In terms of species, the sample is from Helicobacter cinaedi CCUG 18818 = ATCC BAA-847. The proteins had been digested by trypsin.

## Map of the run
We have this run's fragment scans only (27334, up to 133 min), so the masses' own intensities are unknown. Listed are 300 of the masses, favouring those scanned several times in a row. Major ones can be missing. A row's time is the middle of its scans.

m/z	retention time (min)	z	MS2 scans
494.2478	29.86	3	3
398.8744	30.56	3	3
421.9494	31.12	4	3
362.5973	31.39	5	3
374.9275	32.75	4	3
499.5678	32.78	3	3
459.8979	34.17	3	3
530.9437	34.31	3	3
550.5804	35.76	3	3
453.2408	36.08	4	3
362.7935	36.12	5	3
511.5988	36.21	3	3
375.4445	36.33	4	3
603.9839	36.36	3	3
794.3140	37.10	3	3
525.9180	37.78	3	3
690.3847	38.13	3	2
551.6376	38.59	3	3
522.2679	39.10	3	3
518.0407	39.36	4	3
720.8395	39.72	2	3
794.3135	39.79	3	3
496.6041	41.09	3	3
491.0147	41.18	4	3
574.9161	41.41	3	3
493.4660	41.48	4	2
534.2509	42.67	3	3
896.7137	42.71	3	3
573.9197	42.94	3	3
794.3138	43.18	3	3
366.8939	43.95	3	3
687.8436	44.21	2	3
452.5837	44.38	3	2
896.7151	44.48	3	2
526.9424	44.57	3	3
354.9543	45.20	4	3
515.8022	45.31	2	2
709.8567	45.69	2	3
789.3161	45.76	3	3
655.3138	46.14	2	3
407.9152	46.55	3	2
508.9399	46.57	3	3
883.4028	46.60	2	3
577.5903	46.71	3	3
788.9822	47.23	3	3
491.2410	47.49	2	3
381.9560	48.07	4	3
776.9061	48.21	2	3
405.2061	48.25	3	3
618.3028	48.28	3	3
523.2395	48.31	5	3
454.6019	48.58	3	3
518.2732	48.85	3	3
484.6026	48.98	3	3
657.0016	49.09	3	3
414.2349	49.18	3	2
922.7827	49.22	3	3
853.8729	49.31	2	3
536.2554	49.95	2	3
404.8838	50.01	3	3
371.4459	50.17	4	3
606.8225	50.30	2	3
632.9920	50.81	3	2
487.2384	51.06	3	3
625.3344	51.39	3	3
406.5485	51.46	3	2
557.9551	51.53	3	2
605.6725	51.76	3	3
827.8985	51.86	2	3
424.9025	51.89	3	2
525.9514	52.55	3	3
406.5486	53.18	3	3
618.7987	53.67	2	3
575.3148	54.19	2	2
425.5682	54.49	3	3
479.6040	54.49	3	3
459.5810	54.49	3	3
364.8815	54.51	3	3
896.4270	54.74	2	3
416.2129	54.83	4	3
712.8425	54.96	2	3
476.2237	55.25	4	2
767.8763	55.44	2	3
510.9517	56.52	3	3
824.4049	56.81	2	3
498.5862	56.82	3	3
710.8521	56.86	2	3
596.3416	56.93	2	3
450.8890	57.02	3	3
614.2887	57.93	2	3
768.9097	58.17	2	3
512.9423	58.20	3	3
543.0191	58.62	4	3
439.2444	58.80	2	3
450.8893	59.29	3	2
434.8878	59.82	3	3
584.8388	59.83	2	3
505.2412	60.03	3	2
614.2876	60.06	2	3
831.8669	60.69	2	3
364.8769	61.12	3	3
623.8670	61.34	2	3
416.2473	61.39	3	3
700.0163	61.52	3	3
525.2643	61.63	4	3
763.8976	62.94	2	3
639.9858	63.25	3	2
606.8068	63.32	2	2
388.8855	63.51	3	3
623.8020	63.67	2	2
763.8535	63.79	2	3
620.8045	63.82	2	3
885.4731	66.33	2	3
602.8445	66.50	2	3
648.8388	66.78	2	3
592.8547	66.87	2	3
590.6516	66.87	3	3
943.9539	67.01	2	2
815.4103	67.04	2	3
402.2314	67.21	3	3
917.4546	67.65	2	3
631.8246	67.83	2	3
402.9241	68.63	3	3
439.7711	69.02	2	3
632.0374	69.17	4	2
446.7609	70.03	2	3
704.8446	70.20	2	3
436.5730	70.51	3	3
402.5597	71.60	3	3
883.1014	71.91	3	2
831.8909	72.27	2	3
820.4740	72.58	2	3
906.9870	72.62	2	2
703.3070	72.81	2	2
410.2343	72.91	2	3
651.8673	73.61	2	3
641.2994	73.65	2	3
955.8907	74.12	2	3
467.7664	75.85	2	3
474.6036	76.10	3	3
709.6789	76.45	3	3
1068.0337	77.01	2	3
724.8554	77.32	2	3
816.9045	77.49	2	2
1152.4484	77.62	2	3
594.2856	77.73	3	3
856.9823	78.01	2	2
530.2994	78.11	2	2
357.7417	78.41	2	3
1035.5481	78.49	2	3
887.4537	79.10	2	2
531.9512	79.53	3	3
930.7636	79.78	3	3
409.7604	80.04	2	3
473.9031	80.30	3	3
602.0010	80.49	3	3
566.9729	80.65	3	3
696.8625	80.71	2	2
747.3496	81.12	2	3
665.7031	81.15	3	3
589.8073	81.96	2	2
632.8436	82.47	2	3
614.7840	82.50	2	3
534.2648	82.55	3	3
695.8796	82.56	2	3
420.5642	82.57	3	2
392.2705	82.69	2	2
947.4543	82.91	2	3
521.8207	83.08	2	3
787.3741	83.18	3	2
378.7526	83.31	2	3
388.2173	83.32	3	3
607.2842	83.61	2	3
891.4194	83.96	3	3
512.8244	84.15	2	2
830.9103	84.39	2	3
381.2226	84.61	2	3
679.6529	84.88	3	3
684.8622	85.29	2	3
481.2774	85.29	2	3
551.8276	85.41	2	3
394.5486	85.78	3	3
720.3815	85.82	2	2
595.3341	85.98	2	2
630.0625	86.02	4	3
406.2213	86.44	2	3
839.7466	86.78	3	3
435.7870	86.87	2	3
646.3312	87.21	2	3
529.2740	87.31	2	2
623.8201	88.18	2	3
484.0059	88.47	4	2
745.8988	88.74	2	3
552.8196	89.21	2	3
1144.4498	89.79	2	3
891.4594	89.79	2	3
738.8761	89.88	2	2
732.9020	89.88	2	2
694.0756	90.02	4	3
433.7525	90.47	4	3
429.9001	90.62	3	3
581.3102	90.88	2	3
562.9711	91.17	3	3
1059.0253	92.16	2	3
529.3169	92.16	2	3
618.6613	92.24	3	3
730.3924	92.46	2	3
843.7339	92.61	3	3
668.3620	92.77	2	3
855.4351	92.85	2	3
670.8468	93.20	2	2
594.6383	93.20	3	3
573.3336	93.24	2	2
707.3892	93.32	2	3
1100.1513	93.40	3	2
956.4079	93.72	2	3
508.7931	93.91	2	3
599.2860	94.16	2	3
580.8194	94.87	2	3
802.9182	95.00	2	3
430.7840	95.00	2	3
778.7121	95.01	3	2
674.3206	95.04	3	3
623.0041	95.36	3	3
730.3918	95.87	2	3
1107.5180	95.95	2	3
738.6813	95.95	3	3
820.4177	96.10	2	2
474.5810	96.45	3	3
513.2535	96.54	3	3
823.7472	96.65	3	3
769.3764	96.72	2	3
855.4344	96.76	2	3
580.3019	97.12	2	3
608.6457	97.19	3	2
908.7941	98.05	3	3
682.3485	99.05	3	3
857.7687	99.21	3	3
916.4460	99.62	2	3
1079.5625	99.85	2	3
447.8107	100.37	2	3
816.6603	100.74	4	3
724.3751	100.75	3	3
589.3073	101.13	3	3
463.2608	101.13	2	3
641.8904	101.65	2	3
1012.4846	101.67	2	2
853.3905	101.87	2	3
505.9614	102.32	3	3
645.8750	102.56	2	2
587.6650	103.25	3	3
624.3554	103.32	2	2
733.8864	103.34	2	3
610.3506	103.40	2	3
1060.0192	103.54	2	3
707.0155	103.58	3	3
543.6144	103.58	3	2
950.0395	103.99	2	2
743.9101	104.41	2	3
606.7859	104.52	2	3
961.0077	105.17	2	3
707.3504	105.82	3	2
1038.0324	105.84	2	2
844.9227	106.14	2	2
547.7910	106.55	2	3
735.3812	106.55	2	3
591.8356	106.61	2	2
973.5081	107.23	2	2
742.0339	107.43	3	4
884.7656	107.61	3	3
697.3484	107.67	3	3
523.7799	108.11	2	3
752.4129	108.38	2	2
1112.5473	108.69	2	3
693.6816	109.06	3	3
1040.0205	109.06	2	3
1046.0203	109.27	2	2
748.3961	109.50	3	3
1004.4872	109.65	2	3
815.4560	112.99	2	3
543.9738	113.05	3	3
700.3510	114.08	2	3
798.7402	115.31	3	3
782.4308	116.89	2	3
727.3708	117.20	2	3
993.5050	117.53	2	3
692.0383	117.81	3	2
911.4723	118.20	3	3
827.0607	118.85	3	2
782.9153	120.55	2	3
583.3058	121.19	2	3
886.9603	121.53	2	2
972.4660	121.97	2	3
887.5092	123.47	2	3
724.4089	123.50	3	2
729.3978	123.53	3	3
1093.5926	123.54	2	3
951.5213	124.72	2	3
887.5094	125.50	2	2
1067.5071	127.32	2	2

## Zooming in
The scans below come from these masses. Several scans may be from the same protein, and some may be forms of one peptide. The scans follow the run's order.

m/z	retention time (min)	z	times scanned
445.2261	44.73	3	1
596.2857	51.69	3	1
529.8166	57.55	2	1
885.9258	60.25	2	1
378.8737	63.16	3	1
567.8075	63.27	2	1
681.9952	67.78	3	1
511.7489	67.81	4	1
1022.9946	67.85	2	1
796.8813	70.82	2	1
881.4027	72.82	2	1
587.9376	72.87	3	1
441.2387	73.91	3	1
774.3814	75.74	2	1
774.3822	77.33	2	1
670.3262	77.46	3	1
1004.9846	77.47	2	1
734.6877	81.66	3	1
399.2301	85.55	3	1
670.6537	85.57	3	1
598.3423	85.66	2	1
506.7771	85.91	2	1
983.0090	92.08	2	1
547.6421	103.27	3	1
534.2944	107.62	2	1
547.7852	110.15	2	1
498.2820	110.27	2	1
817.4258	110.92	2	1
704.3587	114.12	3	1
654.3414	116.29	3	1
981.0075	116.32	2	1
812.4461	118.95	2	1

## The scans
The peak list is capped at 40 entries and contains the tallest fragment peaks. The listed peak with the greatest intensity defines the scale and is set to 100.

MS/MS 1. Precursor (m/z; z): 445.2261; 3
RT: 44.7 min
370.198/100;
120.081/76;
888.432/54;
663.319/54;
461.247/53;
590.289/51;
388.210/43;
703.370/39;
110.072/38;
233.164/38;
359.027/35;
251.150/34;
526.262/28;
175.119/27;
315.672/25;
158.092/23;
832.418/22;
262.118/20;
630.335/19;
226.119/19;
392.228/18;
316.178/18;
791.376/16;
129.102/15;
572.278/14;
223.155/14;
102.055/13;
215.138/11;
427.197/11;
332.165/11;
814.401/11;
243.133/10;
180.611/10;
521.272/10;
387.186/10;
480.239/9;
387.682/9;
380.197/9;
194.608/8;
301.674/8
ID: LFNAPQHSYTR
ID confidence: very high
Protein: Oligopeptide ABC transporter (HCBAA847_0867, A0AAI8MLW2)
Peak annotations: 175.119 (y(1)) | 526.262 (y(4)) | 663.319 (y(5)) | 332.165 (y(5)++) | 791.376 (y(6)) | 888.432 (y(7)) | 480.239 (y(8)++) | 158.092 (y(1)-NH3) | 387.186 (y(6)-H2O++) | 387.682 (y(6)-NH3++) | 233.164 (a(2)) | 110.072 (imm H) | 120.081 (imm F)
Looks chimeric with: HIHIELESQAR [z=3] - 251.150 (b(2)) | 388.210 (b(3)) | 461.247 (y(4)) | 590.289 (y(5)) | 630.335 (b(5)) | 703.370 (y(6)) | 832.418 (y(7))

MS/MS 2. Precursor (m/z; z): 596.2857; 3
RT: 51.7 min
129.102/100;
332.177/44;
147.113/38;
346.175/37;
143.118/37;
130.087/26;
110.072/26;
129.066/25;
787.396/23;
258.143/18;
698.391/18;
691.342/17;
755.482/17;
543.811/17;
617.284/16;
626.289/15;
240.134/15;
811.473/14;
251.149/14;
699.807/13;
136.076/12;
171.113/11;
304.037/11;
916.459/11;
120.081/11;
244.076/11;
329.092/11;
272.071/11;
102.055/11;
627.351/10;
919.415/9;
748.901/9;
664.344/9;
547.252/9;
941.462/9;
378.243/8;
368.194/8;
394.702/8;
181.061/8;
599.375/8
ID: GRPGWHIEC(cam)SAM(ox)IEK
ID confidence: high
Protein: Cysteine--tRNA ligase (cysS, A0ABN0B845)
Peak annotations: 147.113 (y(1)) | 617.284 (y(10)++) | 691.342 (b(6)) | 346.175 (b(6)++) | 547.252 (b(9)++) | 626.289 (b(11)++) | 699.807 (b(12)++) | 129.102 (y(1)-H2O) | 130.087 (y(1)-NH3) | 258.143 (y(2)-H2O) | 919.415 (y(8)-CH4SO) | 787.396 (b(7)-NH3) | 102.055 (imm E) | 110.072 (imm H)

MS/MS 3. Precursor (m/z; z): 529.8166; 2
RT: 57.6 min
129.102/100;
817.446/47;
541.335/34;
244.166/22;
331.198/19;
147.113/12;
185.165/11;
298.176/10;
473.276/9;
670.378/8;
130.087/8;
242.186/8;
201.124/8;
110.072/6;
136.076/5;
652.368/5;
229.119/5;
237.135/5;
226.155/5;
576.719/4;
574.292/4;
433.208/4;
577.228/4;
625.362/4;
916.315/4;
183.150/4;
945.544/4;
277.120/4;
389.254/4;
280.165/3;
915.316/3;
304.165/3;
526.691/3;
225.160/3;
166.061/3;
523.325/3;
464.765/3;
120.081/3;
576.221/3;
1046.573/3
ID: LKFEPISPK
ID confidence: very high
Protein: Cysteine--tRNA ligase (cysS, A0ABN0B845)
Peak annotations: 147.113 (y(1)) | 244.166 (y(2)) | 331.198 (y(3)) | 541.335 (y(5)) | 670.378 (y(6)) | 817.446 (y(7)) | 945.544 (y(8)) | 473.276 (y(8)++) | 242.186 (b(2)) | 389.254 (b(3)) | 129.102 (y(1)-H2O) | 130.087 (y(1)-NH3) | 226.155 (y(2)-H2O) | 523.325 (y(5)-H2O) | 652.368 (y(6)-H2O) | 464.765 (y(8)-NH3++) | 225.160 (b(2)-NH3) | 201.124 (int(IS)) | 277.120 (int(FE)) | 280.165 (int(PIS-H2O)) | 298.176 (int(PIS)) | 120.081 (imm F)

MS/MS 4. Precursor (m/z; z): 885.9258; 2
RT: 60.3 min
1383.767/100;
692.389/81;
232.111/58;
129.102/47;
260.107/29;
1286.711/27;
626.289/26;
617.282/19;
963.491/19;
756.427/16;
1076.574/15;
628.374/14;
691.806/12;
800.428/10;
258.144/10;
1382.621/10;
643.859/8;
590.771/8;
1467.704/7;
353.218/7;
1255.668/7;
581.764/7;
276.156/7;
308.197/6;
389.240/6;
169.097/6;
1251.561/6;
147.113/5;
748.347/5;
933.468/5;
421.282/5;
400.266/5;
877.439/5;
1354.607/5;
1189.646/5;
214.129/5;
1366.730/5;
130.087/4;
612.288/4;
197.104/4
Against scan 2, the neutral mass is about 16.00 Da lighter. The peaks in common include scan 2's b(11)++ and y(1). Shifted by that mass, divided by the ion's charge: scan 2's b(12)++ to 691.806.
ID: GRPGWHIEC(cam)SAMIEK
ID confidence: very high
Protein: Cysteine--tRNA ligase (cysS, A0ABN0B845)
Peak annotations: 147.113 (y(1)) | 276.156 (y(2)) | 389.240 (y(3)) | 214.129 (b(2)) | 933.468 (b(8)) | 590.771 (b(10)++) | 1251.561 (b(11)) | 626.289 (b(11)++) | 1382.621 (b(12)) | 691.806 (b(12)++) | 748.347 (b(13)++) | 129.102 (y(1)-H2O) | 130.087 (y(1)-NH3) | 258.144 (y(2)-H2O) | 197.104 (b(2)-NH3) | 581.764 (b(10)-H2O++) | 617.282 (b(11)-H2O++) | 1354.607 (a(12))
Looks chimeric with: C(cam)VKPPIIYGDVERPK [z=2] - 260.107 (b(2)) | 400.266 (y(3)) | 628.374 (y(5)) | 800.428 (y(7)) | 963.491 (y(8)) | 1076.574 (y(9)) | 1286.711 (y(11)) | 1383.767 (y(12))

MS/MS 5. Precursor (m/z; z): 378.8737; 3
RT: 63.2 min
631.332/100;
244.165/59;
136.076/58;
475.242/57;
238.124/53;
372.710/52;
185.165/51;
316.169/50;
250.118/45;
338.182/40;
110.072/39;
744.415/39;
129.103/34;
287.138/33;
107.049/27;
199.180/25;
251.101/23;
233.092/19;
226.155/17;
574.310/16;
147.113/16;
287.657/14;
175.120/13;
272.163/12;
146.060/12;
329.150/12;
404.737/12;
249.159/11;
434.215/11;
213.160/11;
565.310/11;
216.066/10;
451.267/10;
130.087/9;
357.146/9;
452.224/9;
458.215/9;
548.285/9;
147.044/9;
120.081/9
ID: NYLLGVHYR
ID confidence: very high
Protein: Cysteine--tRNA ligase (cysS, A0ABN0B845)
Peak annotations: 175.120 (y(1)) | 338.182 (y(2)) | 475.242 (y(3)) | 238.124 (y(3)++) | 574.310 (y(4)) | 287.657 (y(4)++) | 631.332 (y(5)) | 316.169 (y(5)++) | 744.415 (y(6)) | 372.710 (y(6)++) | 458.215 (y(3)-NH3) | 250.118 (a(2)) | 110.072 (imm H) | 136.076 (imm Y)

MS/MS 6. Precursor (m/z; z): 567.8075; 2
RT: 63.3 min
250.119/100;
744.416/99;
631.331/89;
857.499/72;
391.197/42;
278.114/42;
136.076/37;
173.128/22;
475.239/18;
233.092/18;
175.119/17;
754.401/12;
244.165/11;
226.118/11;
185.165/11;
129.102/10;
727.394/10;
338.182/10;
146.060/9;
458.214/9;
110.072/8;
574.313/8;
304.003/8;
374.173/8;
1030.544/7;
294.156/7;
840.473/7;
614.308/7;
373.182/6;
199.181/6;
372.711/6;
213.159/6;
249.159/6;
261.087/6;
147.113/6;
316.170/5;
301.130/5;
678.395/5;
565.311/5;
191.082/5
The same neutral mass as scan 5, in a different charge state and at about the same time. The peaks in common include that scan's y(1), y(2), y(3), y(4), y(5), y(5)++, y(6) and y(6)++.
ID: NYLLGVHYR
ID confidence: very high
Protein: Cysteine--tRNA ligase (cysS, A0ABN0B845)
Peak annotations: 175.119 (y(1)) | 338.182 (y(2)) | 475.239 (y(3)) | 574.313 (y(4)) | 631.331 (y(5)) | 316.170 (y(5)++) | 744.416 (y(6)) | 372.711 (y(6)++) | 857.499 (y(7)) | 278.114 (b(2)) | 391.197 (b(3)) | 458.214 (y(3)-NH3) | 614.308 (y(5)-NH3) | 727.394 (y(6)-NH3) | 840.473 (y(7)-NH3) | 261.087 (b(2)-NH3) | 374.173 (b(3)-NH3) | 250.119 (a(2)) | 294.156 (int(GVH)) | 301.130 (int(HY)) | 110.072 (imm H) | 136.076 (imm Y)

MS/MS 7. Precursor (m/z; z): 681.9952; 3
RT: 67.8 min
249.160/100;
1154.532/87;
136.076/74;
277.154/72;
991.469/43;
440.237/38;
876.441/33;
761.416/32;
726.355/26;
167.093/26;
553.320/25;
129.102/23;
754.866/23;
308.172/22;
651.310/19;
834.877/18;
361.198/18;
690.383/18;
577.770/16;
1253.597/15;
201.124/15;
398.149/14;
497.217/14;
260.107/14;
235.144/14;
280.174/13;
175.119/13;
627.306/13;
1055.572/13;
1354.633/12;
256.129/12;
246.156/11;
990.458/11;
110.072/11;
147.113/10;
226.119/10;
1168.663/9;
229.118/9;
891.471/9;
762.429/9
ID: IYVC(cam)GPTVYDDAHLGHAR
ID confidence: very high
Protein: Cysteine--tRNA ligase (cysS, A0ABN0B845)
Peak annotations: 175.119 (y(1)) | 246.156 (y(2)) | 440.237 (y(4)) | 553.320 (y(5)) | 690.383 (y(6)) | 761.416 (y(7)) | 876.441 (y(8)) | 991.469 (y(9)) | 1154.532 (y(10)) | 577.770 (y(10)++) | 1253.597 (y(11)) | 627.306 (y(11)++) | 1354.633 (y(12)) | 726.355 (y(13)++) | 754.866 (y(14)++) | 834.877 (y(15)++) | 277.154 (b(2)) | 249.160 (a(2)) | 201.124 (int(TV)) | 256.129 (int(GPT)) | 260.107 (int(VC(cam))) | 308.172 (int(HLG)) | 110.072 (imm H) | 136.076 (imm Y)

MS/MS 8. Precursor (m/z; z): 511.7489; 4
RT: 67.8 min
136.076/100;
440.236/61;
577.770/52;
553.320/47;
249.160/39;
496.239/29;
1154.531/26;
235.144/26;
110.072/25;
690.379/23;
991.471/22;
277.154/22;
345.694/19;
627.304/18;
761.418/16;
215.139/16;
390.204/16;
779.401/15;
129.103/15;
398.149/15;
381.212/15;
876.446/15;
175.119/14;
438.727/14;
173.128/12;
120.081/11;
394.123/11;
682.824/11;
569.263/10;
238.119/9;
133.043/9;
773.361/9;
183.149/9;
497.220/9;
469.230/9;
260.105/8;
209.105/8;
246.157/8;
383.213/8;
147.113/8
The same neutral mass as scan 7, at another charge and at about the same time. The peaks in common include that scan's y(5), y(6), y(7), y(8), y(9), y(10), y(10)++ and y(11)++.
ID: IYVC(cam)GPTVYDDAHLGHAR
ID confidence: very high
Protein: Cysteine--tRNA ligase (cysS, A0ABN0B845)
Peak annotations: 175.119 (y(1)) | 246.157 (y(2)) | 383.213 (y(3)) | 440.236 (y(4)) | 553.320 (y(5)) | 690.379 (y(6)) | 345.694 (y(6)++) | 761.418 (y(7)) | 381.212 (y(7)++) | 876.446 (y(8)) | 438.727 (y(8)++) | 991.471 (y(9)) | 496.239 (y(9)++) | 1154.531 (y(10)) | 577.770 (y(10)++) | 627.304 (y(11)++) | 277.154 (b(2)) | 569.263 (y(10)-NH3++) | 773.361 (b(7)-H2O) | 249.160 (a(2)) | 209.105 (int(AH)) | 260.105 (int(VC(cam))) | 394.123 (int(YDD)) | 110.072 (imm H) | 133.043 (imm C(cam)) | 136.076 (imm Y)

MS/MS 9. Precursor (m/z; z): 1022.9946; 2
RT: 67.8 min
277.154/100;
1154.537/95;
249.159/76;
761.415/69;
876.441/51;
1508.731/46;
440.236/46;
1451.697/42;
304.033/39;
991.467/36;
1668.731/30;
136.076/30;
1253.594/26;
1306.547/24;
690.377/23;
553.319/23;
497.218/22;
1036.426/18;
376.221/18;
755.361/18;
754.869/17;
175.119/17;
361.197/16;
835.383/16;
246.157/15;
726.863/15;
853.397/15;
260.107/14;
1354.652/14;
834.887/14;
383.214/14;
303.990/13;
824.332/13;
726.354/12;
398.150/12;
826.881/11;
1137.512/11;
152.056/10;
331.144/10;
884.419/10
ID: IYVC(cam)GPTVYDDAHLGHAR selected as M+1
ID confidence: very high
Protein: Cysteine--tRNA ligase (cysS, A0ABN0B845)
Peak annotations: 175.119 (y(1)) | 246.157 (y(2)) | 383.214 (y(3)) | 440.236 (y(4)) | 553.319 (y(5)) | 690.377 (y(6)) | 761.415 (y(7)) | 876.441 (y(8)) | 991.467 (y(9)) | 1154.537 (y(10)) | 1253.594 (y(11)) | 1354.652 (y(12)) | 1451.697 (y(13)) | 726.354 (y(13)++) | 1508.731 (y(14)) | 754.869 (y(14)++) | 1668.731 (y(15)) | 834.887 (y(15)++) | 884.419 (y(16)++) | 277.154 (b(2)) | 376.221 (b(3)) | 1137.512 (y(10)-NH3) | 249.159 (a(2)) | 260.107 (int(VC(cam))) | 136.076 (imm Y) | 835.383 (y(15)++ M+1)

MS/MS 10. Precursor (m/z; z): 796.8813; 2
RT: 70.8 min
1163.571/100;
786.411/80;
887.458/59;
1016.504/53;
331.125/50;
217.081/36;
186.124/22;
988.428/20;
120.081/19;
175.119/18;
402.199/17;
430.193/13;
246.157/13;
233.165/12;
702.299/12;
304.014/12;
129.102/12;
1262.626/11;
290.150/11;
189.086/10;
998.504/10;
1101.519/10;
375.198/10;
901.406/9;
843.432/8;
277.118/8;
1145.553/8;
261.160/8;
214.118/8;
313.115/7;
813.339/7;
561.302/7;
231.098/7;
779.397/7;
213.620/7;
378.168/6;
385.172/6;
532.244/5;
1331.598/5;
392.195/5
ID: SENVFETPQSVEAR
ID confidence: very high
Protein: Oligopeptide ABC transporter (HCBAA847_0867, A0AAI8MLW2)
Peak annotations: 175.119 (y(1)) | 246.157 (y(2)) | 375.198 (y(3)) | 561.302 (y(5)) | 786.411 (y(7)) | 887.458 (y(8)) | 1016.504 (y(9)) | 1163.571 (y(10)) | 1262.626 (y(11)) | 217.081 (b(2)) | 331.125 (b(3)) | 430.193 (b(4)) | 1145.553 (y(10)-H2O) | 313.115 (b(3)-H2O) | 189.086 (a(2)) | 402.199 (a(4)) | 186.124 (int(NV-CO)) | 214.118 (int(NV)) | 231.098 (int(ET)) | 277.118 (int(FE)) | 378.168 (int(FET)) | 120.081 (imm F)

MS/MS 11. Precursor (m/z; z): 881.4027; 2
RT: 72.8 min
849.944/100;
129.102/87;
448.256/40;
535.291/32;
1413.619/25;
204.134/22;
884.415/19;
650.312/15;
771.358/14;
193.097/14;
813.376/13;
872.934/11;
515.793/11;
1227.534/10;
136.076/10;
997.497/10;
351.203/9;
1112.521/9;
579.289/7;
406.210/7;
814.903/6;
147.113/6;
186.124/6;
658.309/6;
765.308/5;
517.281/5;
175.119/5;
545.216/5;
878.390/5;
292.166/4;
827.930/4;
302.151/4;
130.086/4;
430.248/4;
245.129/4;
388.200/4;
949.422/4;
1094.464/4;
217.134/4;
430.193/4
ID: GYKGEDDIAYDSPFGK
ID confidence: very high
Protein: Cysteine--tRNA ligase (cysS, A0ABN0B845)
Peak annotations: 147.113 (y(1)) | 204.134 (y(2)) | 351.203 (y(3)) | 448.256 (y(4)) | 535.291 (y(5)) | 650.312 (y(6)) | 813.376 (y(7)) | 884.415 (y(8)) | 997.497 (y(9)) | 1112.521 (y(10)) | 1413.619 (y(13)) | 771.358 (y(14)++) | 406.210 (b(4)) | 765.308 (b(7)) | 878.390 (b(8)) | 949.422 (b(9)) | 1227.534 (b(11)) | 129.102 (y(1)-H2O) | 130.086 (y(1)-NH3) | 186.124 (y(2)-H2O) | 430.248 (y(4)-H2O) | 517.281 (y(5)-H2O) | 388.200 (b(4)-H2O) | 1094.464 (b(10)-H2O) | 193.097 (a(2)) | 217.134 (int(PF-CO)) | 245.129 (int(PF)) | 292.166 (int(YK)) | 302.151 (int(PFG)) | 430.193 (int(KGED)) | 136.076 (imm Y)

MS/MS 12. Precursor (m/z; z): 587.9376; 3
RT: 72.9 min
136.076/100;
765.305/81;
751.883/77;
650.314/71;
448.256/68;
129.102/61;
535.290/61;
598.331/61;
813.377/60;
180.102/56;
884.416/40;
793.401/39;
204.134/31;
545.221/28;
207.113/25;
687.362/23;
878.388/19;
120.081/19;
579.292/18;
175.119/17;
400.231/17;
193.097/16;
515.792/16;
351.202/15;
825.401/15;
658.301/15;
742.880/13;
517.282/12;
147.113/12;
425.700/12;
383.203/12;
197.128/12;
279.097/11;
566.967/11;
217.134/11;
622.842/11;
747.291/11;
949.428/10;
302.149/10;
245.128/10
The same neutral mass as scan 11, in a different charge state and at about the same time. Shared peaks include scan 11's y(1), y(2), y(3), y(4), y(5), y(6), y(7) and y(8).
ID: GYKGEDDIAYDSPFGK
ID confidence: very high
Protein: Cysteine--tRNA ligase (cysS, A0ABN0B845)
Peak annotations: 147.113 (y(1)) | 204.134 (y(2)) | 351.202 (y(3)) | 448.256 (y(4)) | 535.290 (y(5)) | 650.314 (y(6)) | 813.377 (y(7)) | 884.416 (y(8)) | 765.305 (b(7)) | 878.388 (b(8)) | 949.428 (b(9)) | 129.102 (y(1)-H2O) | 517.282 (y(5)-H2O) | 747.291 (b(7)-H2O) | 193.097 (a(2)) | 217.134 (int(PF-CO)) | 245.128 (int(PF)) | 279.097 (int(YD)) | 302.149 (int(PFG)) | 120.081 (imm F) | 136.076 (imm Y)

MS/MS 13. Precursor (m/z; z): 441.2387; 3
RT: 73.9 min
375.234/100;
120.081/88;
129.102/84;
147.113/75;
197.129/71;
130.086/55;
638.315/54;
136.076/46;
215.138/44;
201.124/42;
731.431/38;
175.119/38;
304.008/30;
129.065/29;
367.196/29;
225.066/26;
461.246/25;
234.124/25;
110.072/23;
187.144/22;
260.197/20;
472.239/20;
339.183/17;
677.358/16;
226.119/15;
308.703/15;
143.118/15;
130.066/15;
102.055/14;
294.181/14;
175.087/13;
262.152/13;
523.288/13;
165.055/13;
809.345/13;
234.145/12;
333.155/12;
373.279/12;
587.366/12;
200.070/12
ID: NFTDIDDKIIK
ID confidence: very high
Protein: Cysteine--tRNA ligase (cysS, A0ABN0B845)
Peak annotations: 147.113 (y(1)) | 260.197 (y(2)) | 373.279 (y(3)) | 187.144 (y(3)++) | 308.703 (y(5)++) | 731.431 (y(6)) | 129.102 (y(1)-H2O) | 130.086 (y(1)-NH3) | 234.124 (a(2)) | 472.239 (int(IDDK)) | 120.081 (imm F)

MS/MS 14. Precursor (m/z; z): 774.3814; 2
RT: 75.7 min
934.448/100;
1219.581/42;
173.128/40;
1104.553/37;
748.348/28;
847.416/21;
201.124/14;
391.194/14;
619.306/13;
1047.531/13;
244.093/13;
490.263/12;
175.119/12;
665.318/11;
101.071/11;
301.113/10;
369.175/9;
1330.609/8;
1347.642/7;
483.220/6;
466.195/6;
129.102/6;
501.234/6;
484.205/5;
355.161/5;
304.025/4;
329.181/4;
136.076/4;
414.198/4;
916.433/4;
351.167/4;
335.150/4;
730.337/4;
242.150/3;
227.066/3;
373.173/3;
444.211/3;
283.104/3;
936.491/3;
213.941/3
ID: SLQN(deam)GISVEEVSER
ID confidence: very high
Protein: Cysteine--tRNA ligase (cysS, A0ABN0B845)
Peak annotations: 175.119 (y(1)) | 391.194 (y(3)) | 490.263 (y(4)) | 619.306 (y(5)) | 748.348 (y(6)) | 847.416 (y(7)) | 934.448 (y(8)) | 1047.531 (y(9)) | 1104.553 (y(10)) | 1219.581 (y(11)) | 1347.642 (y(12)) | 201.124 (b(2)) | 329.181 (b(3)) | 444.211 (b(4)) | 501.234 (b(5)) | 730.337 (y(6)-H2O) | 916.433 (y(8)-H2O) | 1330.609 (y(12)-NH3) | 665.318 (y(12)-H2O++) | 483.220 (b(5)-H2O) | 484.205 (b(5)-NH3) | 173.128 (a(2)) | 242.150 (int(LQ)) | 244.093 (int(QN(deam))) | 301.113 (int(QN(deam)G)) | 373.173 (int(N(deam)GIS)) | 414.198 (int(LQN(deam)G)) | 101.071 (imm Q)

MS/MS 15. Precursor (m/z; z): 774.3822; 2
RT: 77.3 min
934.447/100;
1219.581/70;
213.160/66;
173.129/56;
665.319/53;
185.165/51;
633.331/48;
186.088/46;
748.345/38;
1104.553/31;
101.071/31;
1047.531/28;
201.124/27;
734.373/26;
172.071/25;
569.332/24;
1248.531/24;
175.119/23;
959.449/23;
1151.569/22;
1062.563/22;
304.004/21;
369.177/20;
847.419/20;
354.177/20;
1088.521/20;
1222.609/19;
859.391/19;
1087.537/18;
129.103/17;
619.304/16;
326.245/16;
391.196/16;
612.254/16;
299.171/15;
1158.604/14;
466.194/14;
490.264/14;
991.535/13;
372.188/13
The same precursor as scan 14, but 2 min later. The peaks in common include scan 14's y(4), y(5), y(6), y(7), y(8), y(9), y(10) and y(11).
ID: SLQN(deam)GISVEEVSER
ID confidence: very high
Protein: Cysteine--tRNA ligase (cysS, A0ABN0B845)
Peak annotations: 175.119 (y(1)) | 391.196 (y(3)) | 490.264 (y(4)) | 619.304 (y(5)) | 748.345 (y(6)) | 847.419 (y(7)) | 934.447 (y(8)) | 1047.531 (y(9)) | 1104.553 (y(10)) | 1219.581 (y(11)) | 201.124 (b(2)) | 1087.537 (y(10)-NH3) | 665.319 (y(12)-H2O++) | 173.129 (a(2)) | 101.071 (imm Q)

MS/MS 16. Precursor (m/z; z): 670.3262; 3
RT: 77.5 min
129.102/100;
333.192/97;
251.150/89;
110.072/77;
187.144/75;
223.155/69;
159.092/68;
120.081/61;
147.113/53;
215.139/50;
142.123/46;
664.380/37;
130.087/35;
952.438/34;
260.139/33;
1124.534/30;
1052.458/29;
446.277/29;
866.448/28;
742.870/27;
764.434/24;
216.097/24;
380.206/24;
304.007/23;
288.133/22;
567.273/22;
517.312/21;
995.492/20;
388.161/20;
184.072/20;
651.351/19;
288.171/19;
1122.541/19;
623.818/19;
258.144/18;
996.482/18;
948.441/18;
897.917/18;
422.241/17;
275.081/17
ID: ITNANDKQEESDFALWK
ID confidence: very high
Protein: Cysteine--tRNA ligase (cysS, A0ABN0B845)
Peak annotations: 147.113 (y(1)) | 333.192 (y(2)) | 446.277 (y(3)) | 517.312 (y(4)) | 664.380 (y(5)) | 866.448 (y(7)) | 995.492 (y(8)) | 1124.534 (y(9)) | 897.917 (y(15)++) | 948.441 (y(16)++) | 215.139 (b(2)) | 129.102 (y(1)-H2O) | 130.087 (y(1)-NH3) | 996.482 (b(9)-H2O) | 187.144 (a(2)) | 216.097 (int(TN)) | 120.081 (imm F) | 159.092 (imm W)

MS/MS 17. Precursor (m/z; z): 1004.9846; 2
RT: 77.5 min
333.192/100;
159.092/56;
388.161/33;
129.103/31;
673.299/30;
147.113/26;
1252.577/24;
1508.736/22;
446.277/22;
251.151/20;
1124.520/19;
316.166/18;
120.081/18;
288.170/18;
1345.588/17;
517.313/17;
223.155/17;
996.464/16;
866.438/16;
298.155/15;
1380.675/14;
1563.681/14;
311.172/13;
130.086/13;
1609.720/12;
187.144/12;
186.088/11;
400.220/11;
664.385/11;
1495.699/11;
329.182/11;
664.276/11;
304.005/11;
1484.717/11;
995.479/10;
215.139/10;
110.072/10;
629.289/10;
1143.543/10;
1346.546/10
The same neutral mass as scan 16, in a different charge state and at about the same time. Recurring here: that scan's y(1), y(2), y(3), y(4), y(5), y(7), y(8) and y(9).
ID: ITNANDKQEESDFALWK
ID confidence: very high
Protein: Cysteine--tRNA ligase (cysS, A0ABN0B845)
Peak annotations: 147.113 (y(1)) | 333.192 (y(2)) | 446.277 (y(3)) | 517.313 (y(4)) | 664.385 (y(5)) | 866.438 (y(7)) | 995.479 (y(8)) | 1124.520 (y(9)) | 1252.577 (y(10)) | 1380.675 (y(11)) | 1495.699 (y(12)) | 1609.720 (y(13)) | 215.139 (b(2)) | 329.182 (b(3)) | 400.220 (b(4)) | 629.289 (b(6)) | 1143.543 (b(10)) | 1345.588 (b(12)) | 673.299 (b(12)++) | 1563.681 (b(14)) | 129.103 (y(1)-H2O) | 130.086 (y(1)-NH3) | 316.166 (y(2)-NH3) | 311.172 (b(3)-H2O) | 187.144 (a(2)) | 996.464 (precursor-NH3++) | 186.088 (int(NA)) | 120.081 (imm F) | 159.092 (imm W)

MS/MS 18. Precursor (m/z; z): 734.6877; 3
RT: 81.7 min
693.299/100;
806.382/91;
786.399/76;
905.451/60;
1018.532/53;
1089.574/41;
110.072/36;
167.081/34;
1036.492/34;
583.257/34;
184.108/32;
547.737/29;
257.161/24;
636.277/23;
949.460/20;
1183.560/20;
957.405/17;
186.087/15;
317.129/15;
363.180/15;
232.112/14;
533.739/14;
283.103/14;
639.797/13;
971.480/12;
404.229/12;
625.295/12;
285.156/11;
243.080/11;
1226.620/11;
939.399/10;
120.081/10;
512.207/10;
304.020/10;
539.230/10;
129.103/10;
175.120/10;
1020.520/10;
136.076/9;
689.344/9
ID: none found
Some peaks fit a peptide that may have been co-isolated: GGGLFSYPATSDAPK [z=2] - 285.156 (b(4)) | 689.344 (y(7)) | 786.399 (y(8)) | 949.460 (y(9)) | 1036.492 (y(10)) | 1183.560 (y(11))

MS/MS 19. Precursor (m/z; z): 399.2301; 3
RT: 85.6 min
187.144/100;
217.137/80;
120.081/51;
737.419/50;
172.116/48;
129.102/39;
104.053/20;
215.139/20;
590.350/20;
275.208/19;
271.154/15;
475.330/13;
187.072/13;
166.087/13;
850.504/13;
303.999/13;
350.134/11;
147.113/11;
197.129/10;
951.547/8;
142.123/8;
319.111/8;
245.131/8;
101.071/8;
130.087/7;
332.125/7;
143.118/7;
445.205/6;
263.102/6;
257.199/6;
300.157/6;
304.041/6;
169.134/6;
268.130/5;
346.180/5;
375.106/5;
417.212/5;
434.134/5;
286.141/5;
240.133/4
ID: MITLFDSIKK
ID confidence: very high
Protein: Cysteine--tRNA ligase (cysS, A0ABN0B845)
Peak annotations: 147.113 (y(1)) | 275.208 (y(2)) | 475.330 (y(4)) | 590.350 (y(5)) | 737.419 (y(6)) | 850.504 (y(7)) | 951.547 (y(8)) | 245.131 (b(2)) | 346.180 (b(3)) | 129.102 (y(1)-H2O) | 130.087 (y(1)-NH3) | 257.199 (y(2)-H2O) | 217.137 (a(2)) | 187.144 (int(IT-CO)) | 197.129 (int(IT-H2O)) | 215.139 (int(IT)) | 263.102 (int(FD)) | 332.125 (int(FDS-H2O)) | 350.134 (int(FDS)) | 104.053 (imm M) | 120.081 (imm F)

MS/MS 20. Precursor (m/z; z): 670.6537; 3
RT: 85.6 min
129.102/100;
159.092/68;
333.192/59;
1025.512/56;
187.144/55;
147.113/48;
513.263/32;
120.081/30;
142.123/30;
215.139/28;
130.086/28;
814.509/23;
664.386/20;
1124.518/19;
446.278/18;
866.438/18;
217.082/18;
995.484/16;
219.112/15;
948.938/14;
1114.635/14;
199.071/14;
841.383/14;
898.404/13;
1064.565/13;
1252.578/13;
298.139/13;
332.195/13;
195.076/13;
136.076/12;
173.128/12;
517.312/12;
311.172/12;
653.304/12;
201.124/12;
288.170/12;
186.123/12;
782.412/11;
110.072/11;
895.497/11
Relative to scan 16, this peptide measures about 0.98 Da heavier. Shared peaks include scan 16's y(1), y(2), y(3), y(4), y(5), y(7), y(8) and y(9). Moved by the same mass, divided by the ion's charge: that scan's y(15)++ to 898.404, y(16)++ to 948.938.
ID: ITNAN(deam)DKQEESDFALWK
ID confidence: high
Protein: Cysteine--tRNA ligase (cysS, A0ABN0B845)
Peak annotations: 147.113 (y(1)) | 333.192 (y(2)) | 446.278 (y(3)) | 517.312 (y(4)) | 664.386 (y(5)) | 866.438 (y(7)) | 995.484 (y(8)) | 1124.518 (y(9)) | 1252.578 (y(10)) | 841.383 (y(14)++) | 898.404 (y(15)++) | 948.938 (y(16)++) | 215.139 (b(2)) | 129.102 (y(1)-H2O) | 130.086 (y(1)-NH3) | 311.172 (b(3)-H2O) | 187.144 (a(2)) | 199.071 (int(ES-H2O)) | 217.082 (int(ES)) | 219.112 (int(FA)) | 332.195 (int(FAL)) | 120.081 (imm F) | 159.092 (imm W)

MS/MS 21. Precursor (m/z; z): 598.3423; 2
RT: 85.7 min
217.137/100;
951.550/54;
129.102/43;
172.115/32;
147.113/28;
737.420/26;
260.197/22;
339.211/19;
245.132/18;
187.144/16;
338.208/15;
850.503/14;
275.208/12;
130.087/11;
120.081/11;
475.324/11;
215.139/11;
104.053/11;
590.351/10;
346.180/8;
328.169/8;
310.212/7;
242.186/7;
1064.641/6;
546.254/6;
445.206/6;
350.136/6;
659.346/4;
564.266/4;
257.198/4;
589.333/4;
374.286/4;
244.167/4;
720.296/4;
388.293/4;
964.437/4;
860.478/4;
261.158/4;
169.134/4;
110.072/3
Same neutral mass as scan 19, at another charge and at about the same time. Recurring here: that scan's b(3), y(1), y(2), y(4), y(5), y(6), y(7) and y(8).
ID: MITLFDSIKK
ID confidence: very high
Protein: Cysteine--tRNA ligase (cysS, A0ABN0B845)
Peak annotations: 147.113 (y(1)) | 275.208 (y(2)) | 388.293 (y(3)) | 475.324 (y(4)) | 590.351 (y(5)) | 737.420 (y(6)) | 850.503 (y(7)) | 951.550 (y(8)) | 1064.641 (y(9)) | 245.132 (b(2)) | 346.180 (b(3)) | 129.102 (y(1)-H2O) | 130.087 (y(1)-NH3) | 257.198 (y(2)-H2O) | 328.169 (b(3)-H2O) | 217.137 (a(2)) | 589.333 (precursor-H2O++) | 187.144 (int(IT-CO)) | 215.139 (int(IT)) | 242.186 (int(IK)) | 261.158 (int(LF)) | 350.136 (int(FDS)) | 104.053 (imm M) | 120.081 (imm F)

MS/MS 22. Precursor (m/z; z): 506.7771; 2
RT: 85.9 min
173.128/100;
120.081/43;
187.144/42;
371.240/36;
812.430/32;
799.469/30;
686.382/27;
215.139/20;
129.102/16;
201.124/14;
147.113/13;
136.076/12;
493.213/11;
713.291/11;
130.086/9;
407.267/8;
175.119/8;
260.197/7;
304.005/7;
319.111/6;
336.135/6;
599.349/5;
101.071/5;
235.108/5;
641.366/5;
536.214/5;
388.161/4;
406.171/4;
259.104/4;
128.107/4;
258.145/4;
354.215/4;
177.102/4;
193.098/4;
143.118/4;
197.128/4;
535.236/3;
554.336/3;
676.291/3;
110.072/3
ID: SLGNSFFIK
ID confidence: very high
Protein: Cysteine--tRNA ligase (cysS, A0ABN0B845)
Peak annotations: 147.113 (y(1)) | 260.197 (y(2)) | 407.267 (y(3)) | 554.336 (y(4)) | 641.366 (y(5)) | 812.430 (y(7)) | 201.124 (b(2)) | 258.145 (b(3)) | 129.102 (y(1)-H2O) | 130.086 (y(1)-NH3) | 173.128 (a(2)) | 235.108 (int(SF)) | 259.104 (int(GNS)) | 406.171 (int(GNSF)) | 120.081 (imm F)

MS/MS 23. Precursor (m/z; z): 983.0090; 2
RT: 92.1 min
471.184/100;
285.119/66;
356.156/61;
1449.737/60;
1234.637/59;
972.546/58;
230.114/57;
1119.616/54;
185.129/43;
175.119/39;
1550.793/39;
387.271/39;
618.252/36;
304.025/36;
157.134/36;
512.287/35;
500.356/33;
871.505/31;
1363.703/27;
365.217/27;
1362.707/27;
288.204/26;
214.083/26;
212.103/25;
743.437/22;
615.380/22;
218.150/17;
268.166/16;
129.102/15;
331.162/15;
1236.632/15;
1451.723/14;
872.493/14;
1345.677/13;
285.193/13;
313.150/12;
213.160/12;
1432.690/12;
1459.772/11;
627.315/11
ID: ALTQTSQDFTQQDIVLR selected as M+1
ID confidence: very high
Protein: Oligopeptide ABC transporter (HCBAA847_0867, A0AAI8MLW2)
Peak annotations: 175.119 (y(1)) | 288.204 (y(2)) | 387.271 (y(3)) | 500.356 (y(4)) | 615.380 (y(5)) | 743.437 (y(6)) | 871.505 (y(7)) | 972.546 (y(8)) | 1119.616 (y(9)) | 1234.637 (y(10)) | 1362.707 (y(11)) | 1449.737 (y(12)) | 1550.793 (y(13)) | 185.129 (b(2)) | 1345.677 (y(11)-NH3) | 1432.690 (y(12)-NH3) | 268.166 (b(3)-H2O) | 157.134 (a(2)) | 212.103 (int(TQ-H2O)) | 213.160 (int(IV)) | 230.114 (int(TQ)) | 313.150 (int(TQT-H2O)) | 331.162 (int(TQT)) | 1363.703 (y(11) M+1)

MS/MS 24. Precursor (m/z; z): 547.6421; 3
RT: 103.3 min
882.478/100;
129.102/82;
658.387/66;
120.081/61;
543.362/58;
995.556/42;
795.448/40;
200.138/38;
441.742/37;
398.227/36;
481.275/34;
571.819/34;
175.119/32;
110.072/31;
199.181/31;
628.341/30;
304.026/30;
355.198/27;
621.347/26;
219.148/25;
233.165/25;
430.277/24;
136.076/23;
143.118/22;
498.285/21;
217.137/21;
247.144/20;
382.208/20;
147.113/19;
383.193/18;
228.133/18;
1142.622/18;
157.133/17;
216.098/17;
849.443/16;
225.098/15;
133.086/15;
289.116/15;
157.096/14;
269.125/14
ID: QSAIVFISHDLGVVR
ID confidence: very high
Protein: Oligopeptide ABC transporter (HCBAA847_0867, A0AAI8MLW2)
Peak annotations: 175.119 (y(1)) | 430.277 (y(4)) | 543.362 (y(5)) | 658.387 (y(6)) | 795.448 (y(7)) | 398.227 (y(7)++) | 882.478 (y(8)) | 441.742 (y(8)++) | 995.556 (y(9)) | 498.285 (y(9)++) | 1142.622 (y(10)) | 571.819 (y(10)++) | 621.347 (y(11)++) | 216.098 (b(2)) | 269.125 (b(3)-H2O) | 382.208 (b(4)-H2O) | 383.193 (b(4)-NH3) | 481.275 (b(5)-H2O) | 628.341 (b(6)-H2O) | 129.102 (int(GV-CO)) | 157.096 (int(GV)) | 219.148 (int(VF-CO)) | 225.098 (int(SH)) | 247.144 (int(VF)) | 110.072 (imm H) | 120.081 (imm F)

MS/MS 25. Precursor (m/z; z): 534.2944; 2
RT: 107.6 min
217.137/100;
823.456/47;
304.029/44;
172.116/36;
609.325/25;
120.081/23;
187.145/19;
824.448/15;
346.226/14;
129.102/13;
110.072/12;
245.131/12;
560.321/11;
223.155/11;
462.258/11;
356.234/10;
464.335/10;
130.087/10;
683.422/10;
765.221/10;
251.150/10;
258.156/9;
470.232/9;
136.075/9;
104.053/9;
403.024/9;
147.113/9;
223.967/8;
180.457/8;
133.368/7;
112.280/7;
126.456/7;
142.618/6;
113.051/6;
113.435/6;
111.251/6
Against scan 19, the neutral mass is about 128.09 Da lighter. The peaks in common include that scan's b(2) and y(1). Moved by the same mass: that scan's y(5) to 462.258 (y(4) here), y(6) to 609.325 (y(5) here), y(8) to 823.456 (y(7) here).
ID: MITLFDSIK
ID confidence: very high
Protein: Cysteine--tRNA ligase (cysS, A0ABN0B845)
Peak annotations: 147.113 (y(1)) | 462.258 (y(4)) | 609.325 (y(5)) | 823.456 (y(7)) | 245.131 (b(2)) | 129.102 (y(1)-H2O) | 130.087 (y(1)-NH3) | 217.137 (a(2)) | 104.053 (imm M) | 120.081 (imm F)

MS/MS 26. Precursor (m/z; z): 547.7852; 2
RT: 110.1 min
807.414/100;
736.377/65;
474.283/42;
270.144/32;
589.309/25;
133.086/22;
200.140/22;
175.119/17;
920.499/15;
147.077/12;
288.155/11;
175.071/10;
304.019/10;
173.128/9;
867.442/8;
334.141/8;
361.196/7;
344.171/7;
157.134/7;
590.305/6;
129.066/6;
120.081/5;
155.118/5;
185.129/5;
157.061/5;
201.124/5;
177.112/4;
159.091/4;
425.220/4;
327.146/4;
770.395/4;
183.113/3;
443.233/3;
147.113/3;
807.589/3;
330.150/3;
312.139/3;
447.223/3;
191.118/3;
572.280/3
ID: SSIAFDLWR
ID confidence: very high
Protein: Cysteine--tRNA ligase (cysS, A0ABN0B845)
Peak annotations: 175.119 (y(1)) | 361.196 (y(2)) | 474.283 (y(3)) | 589.309 (y(4)) | 736.377 (y(5)) | 807.414 (y(6)) | 920.499 (y(7)) | 175.071 (b(2)) | 288.155 (b(3)) | 344.171 (y(2)-NH3) | 572.280 (y(4)-NH3) | 157.061 (b(2)-H2O) | 270.144 (b(3)-H2O) | 147.077 (a(2)) | 157.134 (int(IA-CO)) | 173.128 (int(SI-CO)) | 183.113 (int(SI-H2O)) | 185.129 (int(IA)) | 201.124 (int(SI)) | 334.141 (int(AFD)) | 447.223 (int(IAFD)) | 120.081 (imm F) | 159.091 (imm W)

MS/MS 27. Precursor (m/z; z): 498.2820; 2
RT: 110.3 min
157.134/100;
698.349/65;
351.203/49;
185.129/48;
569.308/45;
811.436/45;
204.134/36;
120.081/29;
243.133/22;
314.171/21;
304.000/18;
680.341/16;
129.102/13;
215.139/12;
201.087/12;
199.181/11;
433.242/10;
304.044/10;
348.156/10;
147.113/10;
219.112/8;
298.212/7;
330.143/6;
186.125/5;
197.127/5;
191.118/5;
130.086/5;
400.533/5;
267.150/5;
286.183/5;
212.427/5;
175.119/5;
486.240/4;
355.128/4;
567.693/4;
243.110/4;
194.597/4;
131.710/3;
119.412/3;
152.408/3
ID: ALIEAFFGK
ID confidence: very high
Protein: Oligopeptide ABC transporter (HCBAA847_0867, A0AAI8MLW2)
Peak annotations: 147.113 (y(1)) | 204.134 (y(2)) | 351.203 (y(3)) | 569.308 (y(5)) | 698.349 (y(6)) | 811.436 (y(7)) | 185.129 (b(2)) | 298.212 (b(3)) | 129.102 (y(1)-H2O) | 130.086 (y(1)-NH3) | 186.125 (y(2)-H2O) | 680.341 (y(6)-H2O) | 157.134 (a(2)) | 191.118 (int(AF-CO)) | 201.087 (int(EA)) | 215.139 (int(IE-CO)) | 219.112 (int(AF)) | 243.133 (int(IE)) | 314.171 (int(IEA)) | 330.143 (int(EAF-H2O)) | 348.156 (int(EAF)) | 120.081 (imm F)

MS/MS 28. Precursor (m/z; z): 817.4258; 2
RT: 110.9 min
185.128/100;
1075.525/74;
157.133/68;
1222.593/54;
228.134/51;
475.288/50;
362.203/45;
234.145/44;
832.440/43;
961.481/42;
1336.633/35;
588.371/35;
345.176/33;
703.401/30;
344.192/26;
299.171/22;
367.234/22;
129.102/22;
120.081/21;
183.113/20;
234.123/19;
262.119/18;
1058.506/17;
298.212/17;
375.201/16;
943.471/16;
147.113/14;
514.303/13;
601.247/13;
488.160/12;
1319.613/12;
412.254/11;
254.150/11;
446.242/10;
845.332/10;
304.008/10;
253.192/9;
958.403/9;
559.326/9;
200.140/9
ID: LALNFNEEDLLQSK
ID confidence: very high
Protein: Cysteine--tRNA ligase (cysS, A0ABN0B845)
Peak annotations: 147.113 (y(1)) | 234.145 (y(2)) | 362.203 (y(3)) | 475.288 (y(4)) | 588.371 (y(5)) | 703.401 (y(6)) | 832.440 (y(7)) | 961.481 (y(8)) | 1075.525 (y(9)) | 1222.593 (y(10)) | 1336.633 (y(11)) | 185.128 (b(2)) | 298.212 (b(3)) | 412.254 (b(4)) | 559.326 (b(5)) | 129.102 (y(1)-H2O) | 344.192 (y(3)-H2O) | 345.176 (y(3)-NH3) | 943.471 (y(8)-H2O) | 1058.506 (y(9)-NH3) | 1319.613 (y(11)-NH3) | 157.133 (a(2)) | 200.140 (int(LN-CO)) | 228.134 (int(LN)) | 234.123 (int(NF-CO)) | 262.119 (int(NF)) | 299.171 (int(ALN)) | 375.201 (int(LNF)) | 446.242 (int(ALNF)) | 488.160 (int(NEED)) | 120.081 (imm F)

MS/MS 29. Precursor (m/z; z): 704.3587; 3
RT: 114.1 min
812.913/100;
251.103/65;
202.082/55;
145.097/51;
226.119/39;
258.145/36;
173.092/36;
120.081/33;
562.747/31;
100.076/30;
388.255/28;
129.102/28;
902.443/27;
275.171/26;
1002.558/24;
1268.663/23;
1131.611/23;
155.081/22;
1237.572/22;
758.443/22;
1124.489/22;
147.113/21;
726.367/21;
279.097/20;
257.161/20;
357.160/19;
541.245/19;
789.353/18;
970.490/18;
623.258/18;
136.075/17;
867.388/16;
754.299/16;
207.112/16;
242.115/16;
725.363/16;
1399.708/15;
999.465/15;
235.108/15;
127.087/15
ID: ATSNLPQMHEMIEQLLQK
ID confidence: very high
Protein: Cysteine--tRNA ligase (cysS, A0ABN0B845)
Peak annotations: 147.113 (y(1)) | 275.171 (y(2)) | 388.255 (y(3)) | 758.443 (y(6)) | 1002.558 (y(8)) | 1131.611 (y(9)) | 1268.663 (y(10)) | 1399.708 (y(11)) | 812.913 (y(13)++) | 173.092 (b(2)) | 129.102 (y(1)-H2O) | 257.161 (y(2)-H2O) | 258.145 (y(2)-NH3) | 155.081 (b(2)-H2O) | 242.115 (b(3)-H2O) | 145.097 (a(2)) | 202.082 (int(SN)) | 226.119 (int(PQ)) | 357.160 (int(PQM)) | 623.258 (int(PQMHE)) | 754.299 (int(PQMHEM))

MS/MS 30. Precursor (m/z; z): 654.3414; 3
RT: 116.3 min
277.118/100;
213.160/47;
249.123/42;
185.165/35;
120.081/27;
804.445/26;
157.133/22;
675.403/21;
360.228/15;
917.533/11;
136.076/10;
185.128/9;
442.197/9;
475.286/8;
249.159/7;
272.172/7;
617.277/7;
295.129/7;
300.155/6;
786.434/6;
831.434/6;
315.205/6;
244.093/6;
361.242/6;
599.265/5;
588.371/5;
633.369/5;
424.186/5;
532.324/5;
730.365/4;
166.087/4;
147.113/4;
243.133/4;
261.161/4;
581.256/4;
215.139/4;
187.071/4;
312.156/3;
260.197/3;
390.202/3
ID: ALDSTELADQLESLNTLK
ID confidence: very high
Protein: Cysteine--tRNA ligase (cysS, A0ABN0B845)
Peak annotations: 147.113 (y(1)) | 260.197 (y(2)) | 361.242 (y(3)) | 475.286 (y(4)) | 588.371 (y(5)) | 675.403 (y(6)) | 804.445 (y(7)) | 917.533 (y(8)) | 831.434 (y(15)++) | 185.128 (b(2)) | 300.155 (b(3)) | 617.277 (b(6)) | 730.365 (b(7)) | 786.434 (y(7)-H2O) | 599.265 (b(6)-H2O) | 157.133 (a(2))

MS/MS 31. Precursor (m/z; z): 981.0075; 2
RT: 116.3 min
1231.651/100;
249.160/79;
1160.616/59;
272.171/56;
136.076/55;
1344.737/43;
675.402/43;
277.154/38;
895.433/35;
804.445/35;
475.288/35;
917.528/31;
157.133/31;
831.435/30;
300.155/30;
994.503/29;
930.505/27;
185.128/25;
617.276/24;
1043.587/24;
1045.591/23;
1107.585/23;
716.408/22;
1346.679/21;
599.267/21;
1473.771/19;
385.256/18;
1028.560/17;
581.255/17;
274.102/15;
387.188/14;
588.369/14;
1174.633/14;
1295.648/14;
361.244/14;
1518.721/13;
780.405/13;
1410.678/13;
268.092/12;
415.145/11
The same neutral mass as scan 30, in a different charge state and at about the same time. Recurring here: that scan's b(6), y(3), y(4), y(5), y(6), y(7), y(8) and y(15)++.
ID: ALDSTELADQLESLNTLK
ID confidence: very high
Protein: Cysteine--tRNA ligase (cysS, A0ABN0B845)
Peak annotations: 361.244 (y(3)) | 475.288 (y(4)) | 588.369 (y(5)) | 675.402 (y(6)) | 804.445 (y(7)) | 917.528 (y(8)) | 1045.591 (y(9)) | 1160.616 (y(10)) | 1231.651 (y(11)) | 1344.737 (y(12)) | 1473.771 (y(13)) | 831.435 (y(15)++) | 185.128 (b(2)) | 300.155 (b(3)) | 387.188 (b(4)) | 617.276 (b(6)) | 1028.560 (y(9)-NH3) | 599.267 (b(6)-H2O) | 157.133 (a(2))
Looks chimeric with: YLTGDNGMLVDM(ox)TFLPR [z=2] - 272.171 (y(2)) | 277.154 (b(2)) | 385.256 (y(3)) | 780.405 (y(6)) | 895.433 (y(7)) | 994.503 (y(8)) | 1107.585 (y(9)) | 1295.648 (y(11))

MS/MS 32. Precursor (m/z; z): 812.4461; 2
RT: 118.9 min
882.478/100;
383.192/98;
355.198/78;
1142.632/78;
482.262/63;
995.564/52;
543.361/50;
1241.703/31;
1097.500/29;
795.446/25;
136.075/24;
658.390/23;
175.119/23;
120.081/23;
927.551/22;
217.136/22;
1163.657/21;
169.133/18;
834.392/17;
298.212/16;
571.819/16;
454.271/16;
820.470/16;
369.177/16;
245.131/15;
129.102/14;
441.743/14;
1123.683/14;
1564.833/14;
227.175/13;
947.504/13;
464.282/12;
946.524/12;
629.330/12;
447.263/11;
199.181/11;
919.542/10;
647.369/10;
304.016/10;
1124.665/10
Against scan 24, this peptide measures about 17.03 Da lighter. The peaks in common include scan 24's y(5), y(6), y(7), y(8), y(8)++, y(9), y(10) and y(10)++.
ID: (pyro)-QSAIVFISHDLGVVR
ID confidence: very high
Protein: Oligopeptide ABC transporter (HCBAA847_0867, A0AAI8MLW2)
Peak annotations: 175.119 (y(1)) | 543.361 (y(5)) | 658.390 (y(6)) | 795.446 (y(7)) | 882.478 (y(8)) | 441.743 (y(8)++) | 995.564 (y(9)) | 1142.632 (y(10)) | 571.819 (y(10)++) | 1241.703 (y(11)) | 383.192 (b(4)) | 482.262 (b(5)) | 629.330 (b(6)) | 355.198 (a(4)) | 447.263 (int(VFIS)) | 120.081 (imm F)

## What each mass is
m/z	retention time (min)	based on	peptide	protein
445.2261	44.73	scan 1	LFNAPQHSYTR	Oligopeptide ABC transporter (A0AAI8MLW2)
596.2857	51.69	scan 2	GRPGWHIEC(cam)SAM(ox)IEK	cysS
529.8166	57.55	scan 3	LKFEPISPK	cysS
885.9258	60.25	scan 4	GRPGWHIEC(cam)SAMIEK	cysS
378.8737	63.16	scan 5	NYLLGVHYR	cysS
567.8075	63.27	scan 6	NYLLGVHYR	cysS
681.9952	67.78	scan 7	IYVC(cam)GPTVYDDAHLGHAR	cysS
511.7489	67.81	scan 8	IYVC(cam)GPTVYDDAHLGHAR	cysS
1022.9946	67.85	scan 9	IYVC(cam)GPTVYDDAHLGHAR selected as M+1	cysS
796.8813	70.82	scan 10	SENVFETPQSVEAR	Oligopeptide ABC transporter (A0AAI8MLW2)
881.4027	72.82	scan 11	GYKGEDDIAYDSPFGK	cysS
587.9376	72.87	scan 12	GYKGEDDIAYDSPFGK	cysS
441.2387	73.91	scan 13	NFTDIDDKIIK	cysS
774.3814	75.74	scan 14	SLQN(deam)GISVEEVSER	cysS
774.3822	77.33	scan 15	SLQN(deam)GISVEEVSER	cysS
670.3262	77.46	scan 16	ITNANDKQEESDFALWK	cysS
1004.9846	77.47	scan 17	ITNANDKQEESDFALWK	cysS
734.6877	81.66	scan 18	unknown	-
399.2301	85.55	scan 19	MITLFDSIKK	cysS
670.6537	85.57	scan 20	ITNAN(deam)DKQEESDFALWK	cysS
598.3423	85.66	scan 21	MITLFDSIKK	cysS
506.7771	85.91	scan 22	SLGNSFFIK	cysS
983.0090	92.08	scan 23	ALTQTSQDFTQQDIVLR selected as M+1	Oligopeptide ABC transporter (A0AAI8MLW2)
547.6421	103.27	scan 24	QSAIVFISHDLGVVR	Oligopeptide ABC transporter (A0AAI8MLW2)
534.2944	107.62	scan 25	MITLFDSIK	cysS
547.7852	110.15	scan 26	SSIAFDLWR	cysS
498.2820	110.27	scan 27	ALIEAFFGK	Oligopeptide ABC transporter (A0AAI8MLW2)
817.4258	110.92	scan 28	LALNFNEEDLLQSK	cysS
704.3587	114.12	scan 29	ATSNLPQMHEMIEQLLQK	cysS
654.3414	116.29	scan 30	ALDSTELADQLESLNTLK	cysS
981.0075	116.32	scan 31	ALDSTELADQLESLNTLK	cysS
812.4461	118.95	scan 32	(pyro)-QSAIVFISHDLGVVR	Oligopeptide ABC transporter (A0AAI8MLW2)

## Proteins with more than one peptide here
- Scans 1, 10, 23, 24, 27 and 32: 5 peptides of Oligopeptide ABC transporter (HCBAA847_0867, A0AAI8MLW2). These scans cover residues 204-218, 241-251, 264-280 and 505-527 of its 527 residues.
- Scans 2, 3, 4, 5, 6, 7, 8, 9, 11, 12, 13, 14, 15, 16, 17, 19, 20, 21, 22, 25, 26, 28, 29, 30 and 31: 15 peptides of Cysteine--tRNA ligase (cysS, A0ABN0B845). These scans cover residues 1-10, 13-21, 25-51, 66-76, 78-91, 114-131, 168-215, 283-291, 304-326 and 353-370 of its 504 residues.